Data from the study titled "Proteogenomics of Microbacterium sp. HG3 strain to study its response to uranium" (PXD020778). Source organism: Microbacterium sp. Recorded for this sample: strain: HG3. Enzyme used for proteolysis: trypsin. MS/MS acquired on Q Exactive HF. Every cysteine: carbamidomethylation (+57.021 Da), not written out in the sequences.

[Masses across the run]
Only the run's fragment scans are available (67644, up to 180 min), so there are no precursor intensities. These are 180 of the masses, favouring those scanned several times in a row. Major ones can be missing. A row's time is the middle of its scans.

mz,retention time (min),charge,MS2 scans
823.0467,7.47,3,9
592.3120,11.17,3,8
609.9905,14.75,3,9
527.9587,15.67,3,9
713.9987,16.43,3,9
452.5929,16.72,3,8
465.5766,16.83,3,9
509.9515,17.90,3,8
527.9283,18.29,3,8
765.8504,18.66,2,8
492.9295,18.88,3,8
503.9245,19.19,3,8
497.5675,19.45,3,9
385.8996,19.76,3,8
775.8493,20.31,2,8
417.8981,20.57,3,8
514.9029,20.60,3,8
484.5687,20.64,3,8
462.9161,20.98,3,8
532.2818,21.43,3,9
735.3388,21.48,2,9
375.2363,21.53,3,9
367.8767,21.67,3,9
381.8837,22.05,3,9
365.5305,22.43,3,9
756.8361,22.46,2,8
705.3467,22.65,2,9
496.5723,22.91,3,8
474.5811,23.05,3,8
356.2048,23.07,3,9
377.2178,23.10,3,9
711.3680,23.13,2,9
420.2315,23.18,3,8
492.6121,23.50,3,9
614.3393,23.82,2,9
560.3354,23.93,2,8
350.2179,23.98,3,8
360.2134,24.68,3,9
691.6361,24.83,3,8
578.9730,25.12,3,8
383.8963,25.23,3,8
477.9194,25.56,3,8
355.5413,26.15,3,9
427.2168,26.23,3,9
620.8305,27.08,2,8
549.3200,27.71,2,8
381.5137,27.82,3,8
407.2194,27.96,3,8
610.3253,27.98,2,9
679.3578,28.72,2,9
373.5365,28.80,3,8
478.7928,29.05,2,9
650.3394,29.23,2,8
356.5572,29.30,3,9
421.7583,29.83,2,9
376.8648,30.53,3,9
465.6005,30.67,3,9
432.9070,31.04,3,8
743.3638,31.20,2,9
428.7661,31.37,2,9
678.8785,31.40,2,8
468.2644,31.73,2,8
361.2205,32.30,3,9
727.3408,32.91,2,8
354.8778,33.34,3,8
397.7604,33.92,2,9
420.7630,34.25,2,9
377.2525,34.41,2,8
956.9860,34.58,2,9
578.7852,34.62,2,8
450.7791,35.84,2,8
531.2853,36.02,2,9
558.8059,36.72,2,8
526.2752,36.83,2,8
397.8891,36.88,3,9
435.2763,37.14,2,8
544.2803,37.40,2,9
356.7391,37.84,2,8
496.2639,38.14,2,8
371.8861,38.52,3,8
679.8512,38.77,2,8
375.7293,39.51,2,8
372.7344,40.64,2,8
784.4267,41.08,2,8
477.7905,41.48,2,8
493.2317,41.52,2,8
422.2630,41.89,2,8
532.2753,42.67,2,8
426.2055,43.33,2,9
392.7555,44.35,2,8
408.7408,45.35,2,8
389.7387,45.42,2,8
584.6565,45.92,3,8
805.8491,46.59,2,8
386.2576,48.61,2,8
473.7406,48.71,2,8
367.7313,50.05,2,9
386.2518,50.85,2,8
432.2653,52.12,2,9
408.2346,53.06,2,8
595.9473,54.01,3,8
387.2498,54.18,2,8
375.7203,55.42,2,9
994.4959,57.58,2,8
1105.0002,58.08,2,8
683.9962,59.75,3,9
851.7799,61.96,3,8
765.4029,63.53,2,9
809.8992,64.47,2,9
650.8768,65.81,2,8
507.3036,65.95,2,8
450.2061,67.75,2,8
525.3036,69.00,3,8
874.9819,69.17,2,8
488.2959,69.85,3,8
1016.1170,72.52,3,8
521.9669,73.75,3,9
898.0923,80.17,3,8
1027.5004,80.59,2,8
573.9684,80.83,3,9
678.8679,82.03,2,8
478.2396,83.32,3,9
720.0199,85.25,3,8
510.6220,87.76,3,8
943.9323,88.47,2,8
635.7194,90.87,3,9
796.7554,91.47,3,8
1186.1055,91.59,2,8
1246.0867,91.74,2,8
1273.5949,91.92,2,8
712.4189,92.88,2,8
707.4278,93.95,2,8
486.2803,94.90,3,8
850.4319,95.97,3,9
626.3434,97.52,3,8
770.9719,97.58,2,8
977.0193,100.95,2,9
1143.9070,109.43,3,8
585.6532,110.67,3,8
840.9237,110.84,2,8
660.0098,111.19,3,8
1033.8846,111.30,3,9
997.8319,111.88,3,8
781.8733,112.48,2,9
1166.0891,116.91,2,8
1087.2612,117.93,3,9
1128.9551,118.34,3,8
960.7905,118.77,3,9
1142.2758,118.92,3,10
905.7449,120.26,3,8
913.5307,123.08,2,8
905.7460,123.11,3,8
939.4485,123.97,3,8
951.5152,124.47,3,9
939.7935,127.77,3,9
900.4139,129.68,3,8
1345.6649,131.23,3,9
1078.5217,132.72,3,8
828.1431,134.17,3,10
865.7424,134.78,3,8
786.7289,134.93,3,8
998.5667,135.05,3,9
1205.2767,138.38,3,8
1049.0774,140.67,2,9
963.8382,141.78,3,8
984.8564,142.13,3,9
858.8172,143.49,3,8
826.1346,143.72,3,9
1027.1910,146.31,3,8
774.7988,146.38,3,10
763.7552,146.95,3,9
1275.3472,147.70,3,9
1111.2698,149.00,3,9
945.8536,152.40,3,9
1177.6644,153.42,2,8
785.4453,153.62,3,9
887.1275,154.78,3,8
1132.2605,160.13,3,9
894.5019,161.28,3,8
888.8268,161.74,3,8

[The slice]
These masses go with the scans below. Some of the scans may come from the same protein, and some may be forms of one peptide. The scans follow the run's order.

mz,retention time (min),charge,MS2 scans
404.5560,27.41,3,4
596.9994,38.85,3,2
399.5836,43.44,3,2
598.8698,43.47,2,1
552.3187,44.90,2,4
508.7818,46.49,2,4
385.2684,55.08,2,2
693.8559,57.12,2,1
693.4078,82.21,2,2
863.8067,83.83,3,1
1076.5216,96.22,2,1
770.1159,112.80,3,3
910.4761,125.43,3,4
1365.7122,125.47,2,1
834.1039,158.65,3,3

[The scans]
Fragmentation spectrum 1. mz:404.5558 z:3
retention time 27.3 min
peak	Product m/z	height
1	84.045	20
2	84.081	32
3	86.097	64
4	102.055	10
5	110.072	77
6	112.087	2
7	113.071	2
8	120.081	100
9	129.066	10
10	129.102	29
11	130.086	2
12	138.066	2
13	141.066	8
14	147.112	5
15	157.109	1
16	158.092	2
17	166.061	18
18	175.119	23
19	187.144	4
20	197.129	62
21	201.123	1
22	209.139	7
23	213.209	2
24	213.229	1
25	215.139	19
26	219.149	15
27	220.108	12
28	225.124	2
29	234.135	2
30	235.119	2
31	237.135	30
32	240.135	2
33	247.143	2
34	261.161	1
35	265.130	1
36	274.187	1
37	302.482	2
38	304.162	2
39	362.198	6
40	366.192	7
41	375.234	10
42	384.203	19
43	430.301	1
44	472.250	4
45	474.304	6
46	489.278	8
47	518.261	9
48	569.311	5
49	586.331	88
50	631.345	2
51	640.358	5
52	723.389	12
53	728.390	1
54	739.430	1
Interpreted peaks: 175.12 -> y_1 | 274.19 -> y_2 | 375.23 -> y_3 | 586.33 -> y_5 | 489.28 -> b_4 | 723.39 -> b_6 | 362.20 -> b_6++ | 157.11 -> y_1-H2O | 158.09 -> y_1-NH3 | 472.25 -> y_4-NH3 | 569.31 -> y_5-NH3 | 225.12 -> b_2-H2O | 102.06 -> a_1 | 215.14 -> a_2 | 201.12 -> internal TV | 209.14 -> internal VH-CO | 219.15 -> internal FV-CO | 235.12 -> internal HP | 237.14 -> internal VH | 247.14 -> internal FV | 261.16 -> internal LF | 384.20 -> internal FVH | 84.05 -> imm(E-H2O) | 86.10 -> imm(L/I) | 110.07 -> imm(H) | 112.09 -> imm(R-NH3) | 120.08 -> imm(F)
Suggested sequence: ELFVHPNTVR
Certainty: near certain, 99%

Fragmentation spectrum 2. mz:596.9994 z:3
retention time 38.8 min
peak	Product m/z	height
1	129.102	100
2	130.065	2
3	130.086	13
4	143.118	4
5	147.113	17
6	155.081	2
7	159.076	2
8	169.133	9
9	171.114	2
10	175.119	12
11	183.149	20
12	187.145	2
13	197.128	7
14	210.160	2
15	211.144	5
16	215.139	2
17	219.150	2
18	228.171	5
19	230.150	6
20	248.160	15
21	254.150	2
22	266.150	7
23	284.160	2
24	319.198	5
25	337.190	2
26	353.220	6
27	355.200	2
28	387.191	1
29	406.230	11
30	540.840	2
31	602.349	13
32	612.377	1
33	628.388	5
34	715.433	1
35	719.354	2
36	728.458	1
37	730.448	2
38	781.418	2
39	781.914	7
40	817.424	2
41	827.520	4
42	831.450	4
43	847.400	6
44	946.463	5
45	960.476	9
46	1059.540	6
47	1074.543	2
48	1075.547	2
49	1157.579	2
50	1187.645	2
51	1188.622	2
Interpreted peaks: 147.11 -> y_1 | 248.16 -> y_2 | 319.20 -> y_3 | 406.23 -> y_4 | 602.35 -> y_6 | 715.43 -> y_7 | 781.42 -> y_14++ | 228.17 -> b_2 | 1187.65 -> b_10 | 129.10 -> y_1-H2O | 130.09 -> y_1-NH3 | 230.15 -> y_2-H2O | 210.16 -> b_2-H2O | 211.14 -> b_2-NH3 | 266.15 -> internal PVS-H2O | 284.16 -> internal PVS | 355.20 -> internal PVSA
Suggested sequence: KVFGERIDEIPVSATK
Certainty: very likely, 90%

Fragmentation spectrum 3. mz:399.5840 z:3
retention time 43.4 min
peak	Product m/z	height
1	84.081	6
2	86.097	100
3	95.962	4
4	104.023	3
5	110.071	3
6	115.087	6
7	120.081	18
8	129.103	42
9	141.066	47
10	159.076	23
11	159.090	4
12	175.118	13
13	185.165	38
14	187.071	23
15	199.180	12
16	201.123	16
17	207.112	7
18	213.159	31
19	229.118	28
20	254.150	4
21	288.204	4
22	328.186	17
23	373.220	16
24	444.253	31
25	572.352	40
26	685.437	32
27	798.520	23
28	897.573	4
Interpreted peaks: 175.12 -> y_1 | 373.22 -> y_3 | 444.25 -> y_4 | 572.35 -> y_5 | 685.44 -> y_6 | 798.52 -> y_7 | 897.57 -> y_8 | 187.07 -> b_2 | 159.08 -> a_2 | 185.17 -> internal LV-CO | 201.12 -> internal DL-CO | 213.16 -> internal LV | 229.12 -> internal DL | 328.19 -> internal DLV | 84.08 -> imm(K-NH3) | 86.10 -> imm(L/I)
Suggested sequence: ADLVLLKAPTR
Certainty: near certain, 99%

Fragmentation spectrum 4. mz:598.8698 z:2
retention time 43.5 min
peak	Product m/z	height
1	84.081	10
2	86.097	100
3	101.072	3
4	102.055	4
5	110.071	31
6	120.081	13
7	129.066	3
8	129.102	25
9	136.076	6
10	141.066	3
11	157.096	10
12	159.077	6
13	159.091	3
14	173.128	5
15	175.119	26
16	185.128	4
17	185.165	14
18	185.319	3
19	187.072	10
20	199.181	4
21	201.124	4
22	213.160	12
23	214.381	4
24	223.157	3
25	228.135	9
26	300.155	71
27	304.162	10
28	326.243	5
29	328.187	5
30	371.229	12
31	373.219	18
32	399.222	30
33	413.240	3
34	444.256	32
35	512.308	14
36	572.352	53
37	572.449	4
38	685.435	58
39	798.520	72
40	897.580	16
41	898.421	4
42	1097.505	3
The same neutral mass as scan 3, at another charge and at about the same time. Recurring here: scan 3's b_2, y_1, y_3, y_4, y_5, y_6, y_7 and y_8.
Interpreted peaks: 175.12 -> y_1 | 373.22 -> y_3 | 444.26 -> y_4 | 572.35 -> y_5 | 685.44 -> y_6 | 798.52 -> y_7 | 897.58 -> y_8 | 187.07 -> b_2 | 300.16 -> b_3 | 399.22 -> b_4 | 512.31 -> b_5 | 159.08 -> a_2 | 371.23 -> a_4 | 185.17 -> internal LV-CO | 213.16 -> internal LV | 326.24 -> internal LVL | 328.19 -> internal DLV | 84.08 -> imm(K-NH3) | 86.10 -> imm(L/I)
Suggested sequence: ADLVLLKAPTR
Certainty: near certain, 99%

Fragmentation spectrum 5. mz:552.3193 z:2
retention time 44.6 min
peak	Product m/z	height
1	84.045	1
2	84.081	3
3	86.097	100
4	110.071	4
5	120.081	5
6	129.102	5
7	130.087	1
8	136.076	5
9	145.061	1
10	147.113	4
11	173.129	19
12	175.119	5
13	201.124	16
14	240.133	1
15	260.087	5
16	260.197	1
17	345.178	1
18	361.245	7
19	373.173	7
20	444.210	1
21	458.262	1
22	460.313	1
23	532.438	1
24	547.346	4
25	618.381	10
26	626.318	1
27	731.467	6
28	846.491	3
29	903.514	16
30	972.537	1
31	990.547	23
Interpreted peaks: 147.11 -> y_1 | 260.20 -> y_2 | 361.25 -> y_3 | 460.31 -> y_4 | 547.35 -> y_5 | 618.38 -> y_6 | 731.47 -> y_7 | 846.49 -> y_8 | 903.51 -> y_9 | 990.55 -> y_10 | 201.12 -> b_2 | 373.17 -> b_4 | 129.10 -> y_1-H2O | 130.09 -> y_1-NH3 | 972.54 -> y_10-H2O | 240.13 -> b_3-H2O | 626.32 -> b_7-H2O | 173.13 -> a_2 | 345.18 -> a_4 | 145.06 -> internal SG | 260.09 -> internal SGD | 84.08 -> imm(K-NH3) | 86.10 -> imm(L/I)
Suggested sequence: ISGDIASVTIK
Certainty: near certain, 99%

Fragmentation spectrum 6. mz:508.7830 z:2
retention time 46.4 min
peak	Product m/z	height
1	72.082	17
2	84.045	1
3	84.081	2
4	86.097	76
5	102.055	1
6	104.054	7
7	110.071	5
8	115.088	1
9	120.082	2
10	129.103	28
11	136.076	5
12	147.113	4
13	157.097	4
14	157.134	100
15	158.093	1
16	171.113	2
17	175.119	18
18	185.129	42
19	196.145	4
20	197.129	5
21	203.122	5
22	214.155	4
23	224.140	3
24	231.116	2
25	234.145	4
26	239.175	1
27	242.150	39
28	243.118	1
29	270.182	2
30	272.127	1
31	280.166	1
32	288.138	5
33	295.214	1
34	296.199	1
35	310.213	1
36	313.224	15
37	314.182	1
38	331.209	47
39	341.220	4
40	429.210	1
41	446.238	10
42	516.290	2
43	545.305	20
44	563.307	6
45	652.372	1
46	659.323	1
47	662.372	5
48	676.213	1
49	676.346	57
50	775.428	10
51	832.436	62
Interpreted peaks: 175.12 -> y_1 | 331.21 -> y_3 | 446.24 -> y_4 | 545.31 -> y_5 | 676.35 -> y_6 | 832.44 -> y_8 | 185.13 -> b_2 | 242.15 -> b_3 | 341.22 -> b_4 | 158.09 -> y_1-NH3 | 314.18 -> y_3-NH3 | 429.21 -> y_4-NH3 | 659.32 -> y_6-NH3 | 224.14 -> b_3-H2O | 157.13 -> a_2 | 214.16 -> a_3 | 313.22 -> a_4 | 129.10 -> internal GV-CO | 157.10 -> internal GV | 171.11 -> internal LG | 203.12 -> internal VM-CO | 231.12 -> internal VM | 270.18 -> internal LGV | 272.13 -> internal VDG | 288.14 -> internal GVM | 72.08 -> imm(V) | 86.10 -> imm(L/I) | 104.05 -> imm(M)
Suggested sequence: ALGVMVDGVR
Certainty: near certain, 99%

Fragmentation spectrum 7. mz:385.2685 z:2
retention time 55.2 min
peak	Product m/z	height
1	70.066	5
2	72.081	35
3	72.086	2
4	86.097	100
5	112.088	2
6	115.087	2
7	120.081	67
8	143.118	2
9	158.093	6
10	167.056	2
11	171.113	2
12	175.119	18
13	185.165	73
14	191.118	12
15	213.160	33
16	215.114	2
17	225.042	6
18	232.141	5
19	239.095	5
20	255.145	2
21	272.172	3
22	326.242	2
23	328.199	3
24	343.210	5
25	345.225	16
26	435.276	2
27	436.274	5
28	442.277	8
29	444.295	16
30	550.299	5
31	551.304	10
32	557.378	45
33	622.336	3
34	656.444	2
Interpreted peaks: 175.12 -> y_1 | 232.14 -> y_2 | 345.23 -> y_3 | 444.30 -> y_4 | 557.38 -> y_5 | 656.44 -> y_6 | 213.16 -> b_2 | 326.24 -> b_3 | 158.09 -> y_1-NH3 | 215.11 -> y_2-NH3 | 328.20 -> y_3-NH3 | 185.17 -> a_2 | 143.12 -> internal LG-CO | 171.11 -> internal LG | 72.08 -> imm(V) | 86.10 -> imm(L/I) | 112.09 -> imm(R-NH3)
Suggested sequence: LVLVLGR
Certainty: near certain, 99%

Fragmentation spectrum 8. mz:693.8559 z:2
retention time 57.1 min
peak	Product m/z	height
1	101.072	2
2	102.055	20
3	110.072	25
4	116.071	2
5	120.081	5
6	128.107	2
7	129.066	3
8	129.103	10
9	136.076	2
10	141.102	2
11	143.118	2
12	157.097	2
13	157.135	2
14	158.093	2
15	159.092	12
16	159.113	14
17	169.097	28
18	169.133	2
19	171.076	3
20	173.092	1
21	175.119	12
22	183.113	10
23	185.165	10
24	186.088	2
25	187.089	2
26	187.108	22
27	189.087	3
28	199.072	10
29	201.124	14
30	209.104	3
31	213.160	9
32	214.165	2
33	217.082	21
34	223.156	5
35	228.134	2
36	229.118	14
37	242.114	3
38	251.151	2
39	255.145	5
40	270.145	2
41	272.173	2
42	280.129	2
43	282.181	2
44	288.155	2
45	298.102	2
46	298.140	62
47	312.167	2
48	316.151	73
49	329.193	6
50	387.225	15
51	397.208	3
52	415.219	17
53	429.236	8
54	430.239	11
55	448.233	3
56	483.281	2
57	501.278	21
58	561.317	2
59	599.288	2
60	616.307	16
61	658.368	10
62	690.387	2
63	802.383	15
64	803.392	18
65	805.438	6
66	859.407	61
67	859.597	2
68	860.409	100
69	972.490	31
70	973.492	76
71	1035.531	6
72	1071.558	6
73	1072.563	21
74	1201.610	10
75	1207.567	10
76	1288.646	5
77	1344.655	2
Interpreted peaks: 175.12 -> y_1 | 272.17 -> y_2 | 329.19 -> y_3 | 430.24 -> y_4 | 501.28 -> y_5 | 616.31 -> y_6 | 802.38 -> y_7 | 859.41 -> y_8 | 972.49 -> y_9 | 1071.56 -> y_10 | 187.11 -> b_2 | 316.15 -> b_3 | 415.22 -> b_4 | 158.09 -> y_1-NH3 | 255.15 -> y_2-NH3 | 312.17 -> y_3-NH3 | 169.10 -> b_2-H2O | 298.14 -> b_3-H2O | 397.21 -> b_4-H2O | 159.11 -> a_2 | 288.16 -> a_3 | 387.23 -> a_4 | 173.09 -> internal AT | 185.17 -> internal VI-CO | 189.09 -> internal SE-CO | 199.07 -> internal SE-H2O | 201.12 -> internal EV-CO | 213.16 -> internal VI | 217.08 -> internal SE | 229.12 -> internal EV | 429.24 -> internal SEVI | 102.06 -> imm(E) | 159.09 -> imm(W) | 214.17 -> internal VI M+1
Suggested sequence: VSEVIGWDATGPR
Certainty: near certain, 99%

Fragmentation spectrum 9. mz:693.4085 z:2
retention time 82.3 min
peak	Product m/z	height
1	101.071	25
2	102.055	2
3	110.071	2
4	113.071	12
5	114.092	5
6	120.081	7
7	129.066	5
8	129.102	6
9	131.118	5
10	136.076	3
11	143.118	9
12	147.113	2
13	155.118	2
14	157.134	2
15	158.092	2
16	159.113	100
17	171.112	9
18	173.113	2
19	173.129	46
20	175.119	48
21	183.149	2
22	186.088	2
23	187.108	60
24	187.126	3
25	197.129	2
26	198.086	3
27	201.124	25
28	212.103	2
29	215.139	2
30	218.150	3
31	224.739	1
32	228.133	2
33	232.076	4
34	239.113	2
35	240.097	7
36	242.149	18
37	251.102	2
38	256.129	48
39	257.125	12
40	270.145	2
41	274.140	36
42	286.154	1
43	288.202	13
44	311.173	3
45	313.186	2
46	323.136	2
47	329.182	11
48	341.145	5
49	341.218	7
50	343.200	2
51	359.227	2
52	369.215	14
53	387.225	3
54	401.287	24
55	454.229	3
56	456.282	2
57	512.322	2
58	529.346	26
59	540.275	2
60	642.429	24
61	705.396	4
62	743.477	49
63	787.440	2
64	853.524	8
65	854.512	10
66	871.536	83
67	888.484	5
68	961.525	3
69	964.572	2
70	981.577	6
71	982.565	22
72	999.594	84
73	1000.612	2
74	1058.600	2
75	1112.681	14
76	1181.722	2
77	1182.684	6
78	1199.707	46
Interpreted peaks: 175.12 -> y_1 | 288.20 -> y_2 | 401.29 -> y_3 | 529.35 -> y_4 | 642.43 -> y_5 | 743.48 -> y_6 | 871.54 -> y_7 | 999.59 -> y_8 | 1112.68 -> y_9 | 1199.71 -> y_10 | 187.11 -> b_2 | 274.14 -> b_3 | 387.23 -> b_4 | 158.09 -> y_1-NH3 | 512.32 -> y_4-NH3 | 853.52 -> y_7-H2O | 854.51 -> y_7-NH3 | 981.58 -> y_8-H2O | 982.57 -> y_8-NH3 | 1182.68 -> y_10-NH3 | 256.13 -> b_3-H2O | 369.22 -> b_4-H2O | 159.11 -> a_2 | 359.23 -> a_4 | 173.13 -> internal SL-CO | 197.13 -> internal TL-H2O | 201.12 -> internal SL | 215.14 -> internal TL | 242.15 -> internal LQ | 257.13 -> internal QQ | 311.17 -> internal SLQ-H2O | 329.18 -> internal SLQ | 343.20 -> internal QTL | 456.28 -> internal TLQL | 101.07 -> imm(Q)
Suggested sequence: SVSLQQTLQLIR
Certainty: near certain, 99%

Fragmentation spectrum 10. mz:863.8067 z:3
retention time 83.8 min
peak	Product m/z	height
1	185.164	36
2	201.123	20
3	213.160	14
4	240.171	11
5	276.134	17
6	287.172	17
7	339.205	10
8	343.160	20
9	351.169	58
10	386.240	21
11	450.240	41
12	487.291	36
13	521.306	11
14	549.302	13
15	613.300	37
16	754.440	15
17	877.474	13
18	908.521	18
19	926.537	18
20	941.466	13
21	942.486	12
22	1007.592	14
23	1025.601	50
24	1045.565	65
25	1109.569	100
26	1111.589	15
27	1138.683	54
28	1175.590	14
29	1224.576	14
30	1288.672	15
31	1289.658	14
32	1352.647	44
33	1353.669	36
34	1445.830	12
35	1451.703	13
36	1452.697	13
Interpreted peaks: 351.17 -> y_3 | 450.24 -> y_4 | 613.30 -> y_5 | 941.47 -> y_8 | 1109.57 -> y_10 | 1224.58 -> y_11 | 1352.65 -> y_13 | 1451.70 -> y_14 | 386.24 -> b_4 | 487.29 -> b_5 | 754.44 -> b_8 | 926.54 -> b_10 | 1025.60 -> b_11 | 1138.68 -> b_12 | 287.17 -> y_3-CH4SO | 549.30 -> y_5-CH4SO | 877.47 -> y_8-CH4SO | 1045.57 -> y_10-CH4SO | 908.52 -> b_10-H2O | 1007.59 -> b_11-H2O | 1111.59 -> b_23-NH3++ | 185.16 -> internal VL-CO | 201.12 -> internal TV | 213.16 -> internal VL | 339.21 -> internal PGIA | 343.16 -> internal VGAD | 1452.70 -> y_14 M+1
Suggested sequence: SKGITPGIATVLVGADPASQLYVGM(ox)K
Certainty: near certain, 99%

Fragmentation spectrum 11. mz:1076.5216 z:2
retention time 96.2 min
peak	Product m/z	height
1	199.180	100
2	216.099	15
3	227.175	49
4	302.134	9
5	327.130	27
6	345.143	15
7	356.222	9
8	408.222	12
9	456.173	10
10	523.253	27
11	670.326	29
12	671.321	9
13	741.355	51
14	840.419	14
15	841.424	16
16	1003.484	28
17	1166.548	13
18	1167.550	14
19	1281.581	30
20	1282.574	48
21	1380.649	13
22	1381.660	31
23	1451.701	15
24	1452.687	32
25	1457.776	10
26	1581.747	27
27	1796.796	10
Interpreted peaks: none made
Suggested sequence: no confident match
Part of the spectrum fits: LIENTEAVDYYVAFDNFK (2+, m/z 1076.02): 227.18 -> b_2 | 408.22 -> y_3 | 523.25 -> y_4 | 741.36 -> y_6 | 1003.48 -> y_8 | 1166.55 -> y_9 | 1281.58 -> y_10 | 1380.65 -> y_11

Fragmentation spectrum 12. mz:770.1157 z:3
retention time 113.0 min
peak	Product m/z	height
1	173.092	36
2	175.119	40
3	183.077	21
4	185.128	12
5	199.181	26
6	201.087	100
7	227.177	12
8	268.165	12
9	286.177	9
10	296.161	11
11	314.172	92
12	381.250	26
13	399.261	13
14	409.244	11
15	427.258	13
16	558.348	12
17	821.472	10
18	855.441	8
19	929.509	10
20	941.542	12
Interpreted peaks: 175.12 -> y_1 | 558.35 -> y_4 | 941.54 -> y_18++ | 201.09 -> b_2 | 314.17 -> b_3 | 427.26 -> b_4 | 855.44 -> y_8-NH3 | 183.08 -> b_2-H2O | 296.16 -> b_3-H2O | 409.24 -> b_4-H2O | 173.09 -> a_2 | 286.18 -> a_3 | 399.26 -> a_4 | 185.13 -> internal AL | 199.18 -> internal LI-CO | 227.18 -> internal LI
Suggested sequence: EALILQTALILGSIGAADQVRR
Certainty: toss-up, 60%

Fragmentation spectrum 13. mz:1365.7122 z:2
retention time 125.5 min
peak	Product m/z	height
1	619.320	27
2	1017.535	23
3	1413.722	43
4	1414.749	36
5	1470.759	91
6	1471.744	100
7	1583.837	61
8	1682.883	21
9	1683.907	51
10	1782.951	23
Interpreted peaks: 619.32 -> y_6 | 1017.54 -> y_10 | 1470.76 -> y_15 | 1583.84 -> y_16 | 1682.88 -> y_17 | 1413.72 -> b_14
Suggested sequence: LEPSFGPGYVVLGPEVAALVDASQSAR via the M+1 peak
Certainty: toss-up, 60%

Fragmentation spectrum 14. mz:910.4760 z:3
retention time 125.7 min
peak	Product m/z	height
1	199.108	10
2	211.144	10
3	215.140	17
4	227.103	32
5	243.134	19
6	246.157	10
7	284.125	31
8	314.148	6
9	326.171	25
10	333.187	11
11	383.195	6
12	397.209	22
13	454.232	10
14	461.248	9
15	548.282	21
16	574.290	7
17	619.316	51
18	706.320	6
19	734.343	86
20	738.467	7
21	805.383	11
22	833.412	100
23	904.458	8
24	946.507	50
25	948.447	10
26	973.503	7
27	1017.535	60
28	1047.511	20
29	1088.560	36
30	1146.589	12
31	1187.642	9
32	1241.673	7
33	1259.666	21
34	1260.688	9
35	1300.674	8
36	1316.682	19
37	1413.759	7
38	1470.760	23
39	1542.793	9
Interpreted peaks: 246.16 -> y_2 | 333.19 -> y_3 | 461.25 -> y_4 | 548.28 -> y_5 | 619.32 -> y_6 | 734.34 -> y_7 | 833.41 -> y_8 | 946.51 -> y_9 | 1017.54 -> y_10 | 1088.56 -> y_11 | 1187.64 -> y_12 | 1470.76 -> y_15 | 243.13 -> b_2 | 574.29 -> b_5 | 948.45 -> b_9 | 1047.51 -> b_10 | 1146.59 -> b_11 | 1259.67 -> b_12 | 1316.68 -> b_13 | 1413.76 -> b_14 | 1542.79 -> b_15 | 1241.67 -> b_12-H2O | 215.14 -> a_2 | 199.11 -> internal EP-CO | 227.10 -> internal EP | 284.13 -> internal GPE | 326.17 -> internal PEV | 383.20 -> internal GPEV | 397.21 -> internal LGPE
Suggested sequence: LEPSFGPGYVVLGPEVAALVDASQSAR
Certainty: near certain, 99%

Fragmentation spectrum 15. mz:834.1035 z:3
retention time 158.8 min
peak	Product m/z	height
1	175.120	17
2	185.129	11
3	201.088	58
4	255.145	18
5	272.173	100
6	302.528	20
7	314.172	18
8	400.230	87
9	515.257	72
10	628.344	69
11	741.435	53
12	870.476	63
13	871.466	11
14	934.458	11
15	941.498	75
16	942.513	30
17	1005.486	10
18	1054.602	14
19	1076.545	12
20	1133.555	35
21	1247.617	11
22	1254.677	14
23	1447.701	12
Interpreted peaks: 175.12 -> y_1 | 272.17 -> y_2 | 400.23 -> y_3 | 515.26 -> y_4 | 628.34 -> y_5 | 741.44 -> y_6 | 870.48 -> y_7 | 941.50 -> y_8 | 1054.60 -> y_9 | 1254.68 -> y_11 | 934.46 -> b_9 | 1005.49 -> b_10 | 1076.55 -> b_11 | 1133.56 -> b_12 | 255.15 -> y_2-NH3 | 185.13 -> internal LA | 201.09 -> internal EA | 314.17 -> internal LAE
Suggested sequence: LGFSELSEAAAGLAELAEILDQPR
Certainty: near certain, 99%

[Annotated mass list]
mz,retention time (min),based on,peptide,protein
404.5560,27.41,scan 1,ELFVHPNTVR,Helix-turn-helix domain-containing protein (A0AAJ6ARS0)
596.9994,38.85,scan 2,KVFGERIDEIPVSATK,-
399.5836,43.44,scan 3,ADLVLLKAPTR,-
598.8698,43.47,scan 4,ADLVLLKAPTR,-
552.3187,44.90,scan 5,ISGDIASVTIK,Helix-turn-helix domain-containing protein (A0AAJ6ARS0)
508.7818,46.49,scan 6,ALGVMVDGVR,-
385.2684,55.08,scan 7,LVLVLGR,Helix-turn-helix domain-containing protein (A0AAJ6ARS0)
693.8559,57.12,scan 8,VSEVIGWDATGPR,Helix-turn-helix domain-containing protein (A0AAJ6ARS0)
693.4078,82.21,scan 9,SVSLQQTLQLIR,Helix-turn-helix domain-containing protein (A0AAJ6ARS0)
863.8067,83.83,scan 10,SKGITPGIATVLVGADPASQLYVGM(ox)K,-
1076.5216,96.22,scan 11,unknown,-
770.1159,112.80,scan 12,EALILQTALILGSIGAADQVRR (uncertain),"Helix-turn-helix domain-containing protein (A0AAJ6ARS0), if the peptide is right"
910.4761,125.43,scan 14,LEPSFGPGYVVLGPEVAALVDASQSAR,Helix-turn-helix domain-containing protein (A0AAJ6ARS0)
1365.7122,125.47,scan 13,LEPSFGPGYVVLGPEVAALVDASQSAR via the M+1 peak (uncertain),"Helix-turn-helix domain-containing protein (A0AAJ6ARS0), if the peptide is right"
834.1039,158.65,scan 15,LGFSELSEAAAGLAELAEILDQPR,-

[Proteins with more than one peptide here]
- Scans 1, 5, 7, 8, 9 and 14: 6 peptides of Helix-turn-helix domain-containing protein (PWF71_07525, A0AAJ6ARS0, Microbacterium maritypicum). These scans cover residues 13-23, 82-93, 211-217, 239-265, 340-349 and 355-367 of its 398 residues. Scans 12 and 13 may belong here too.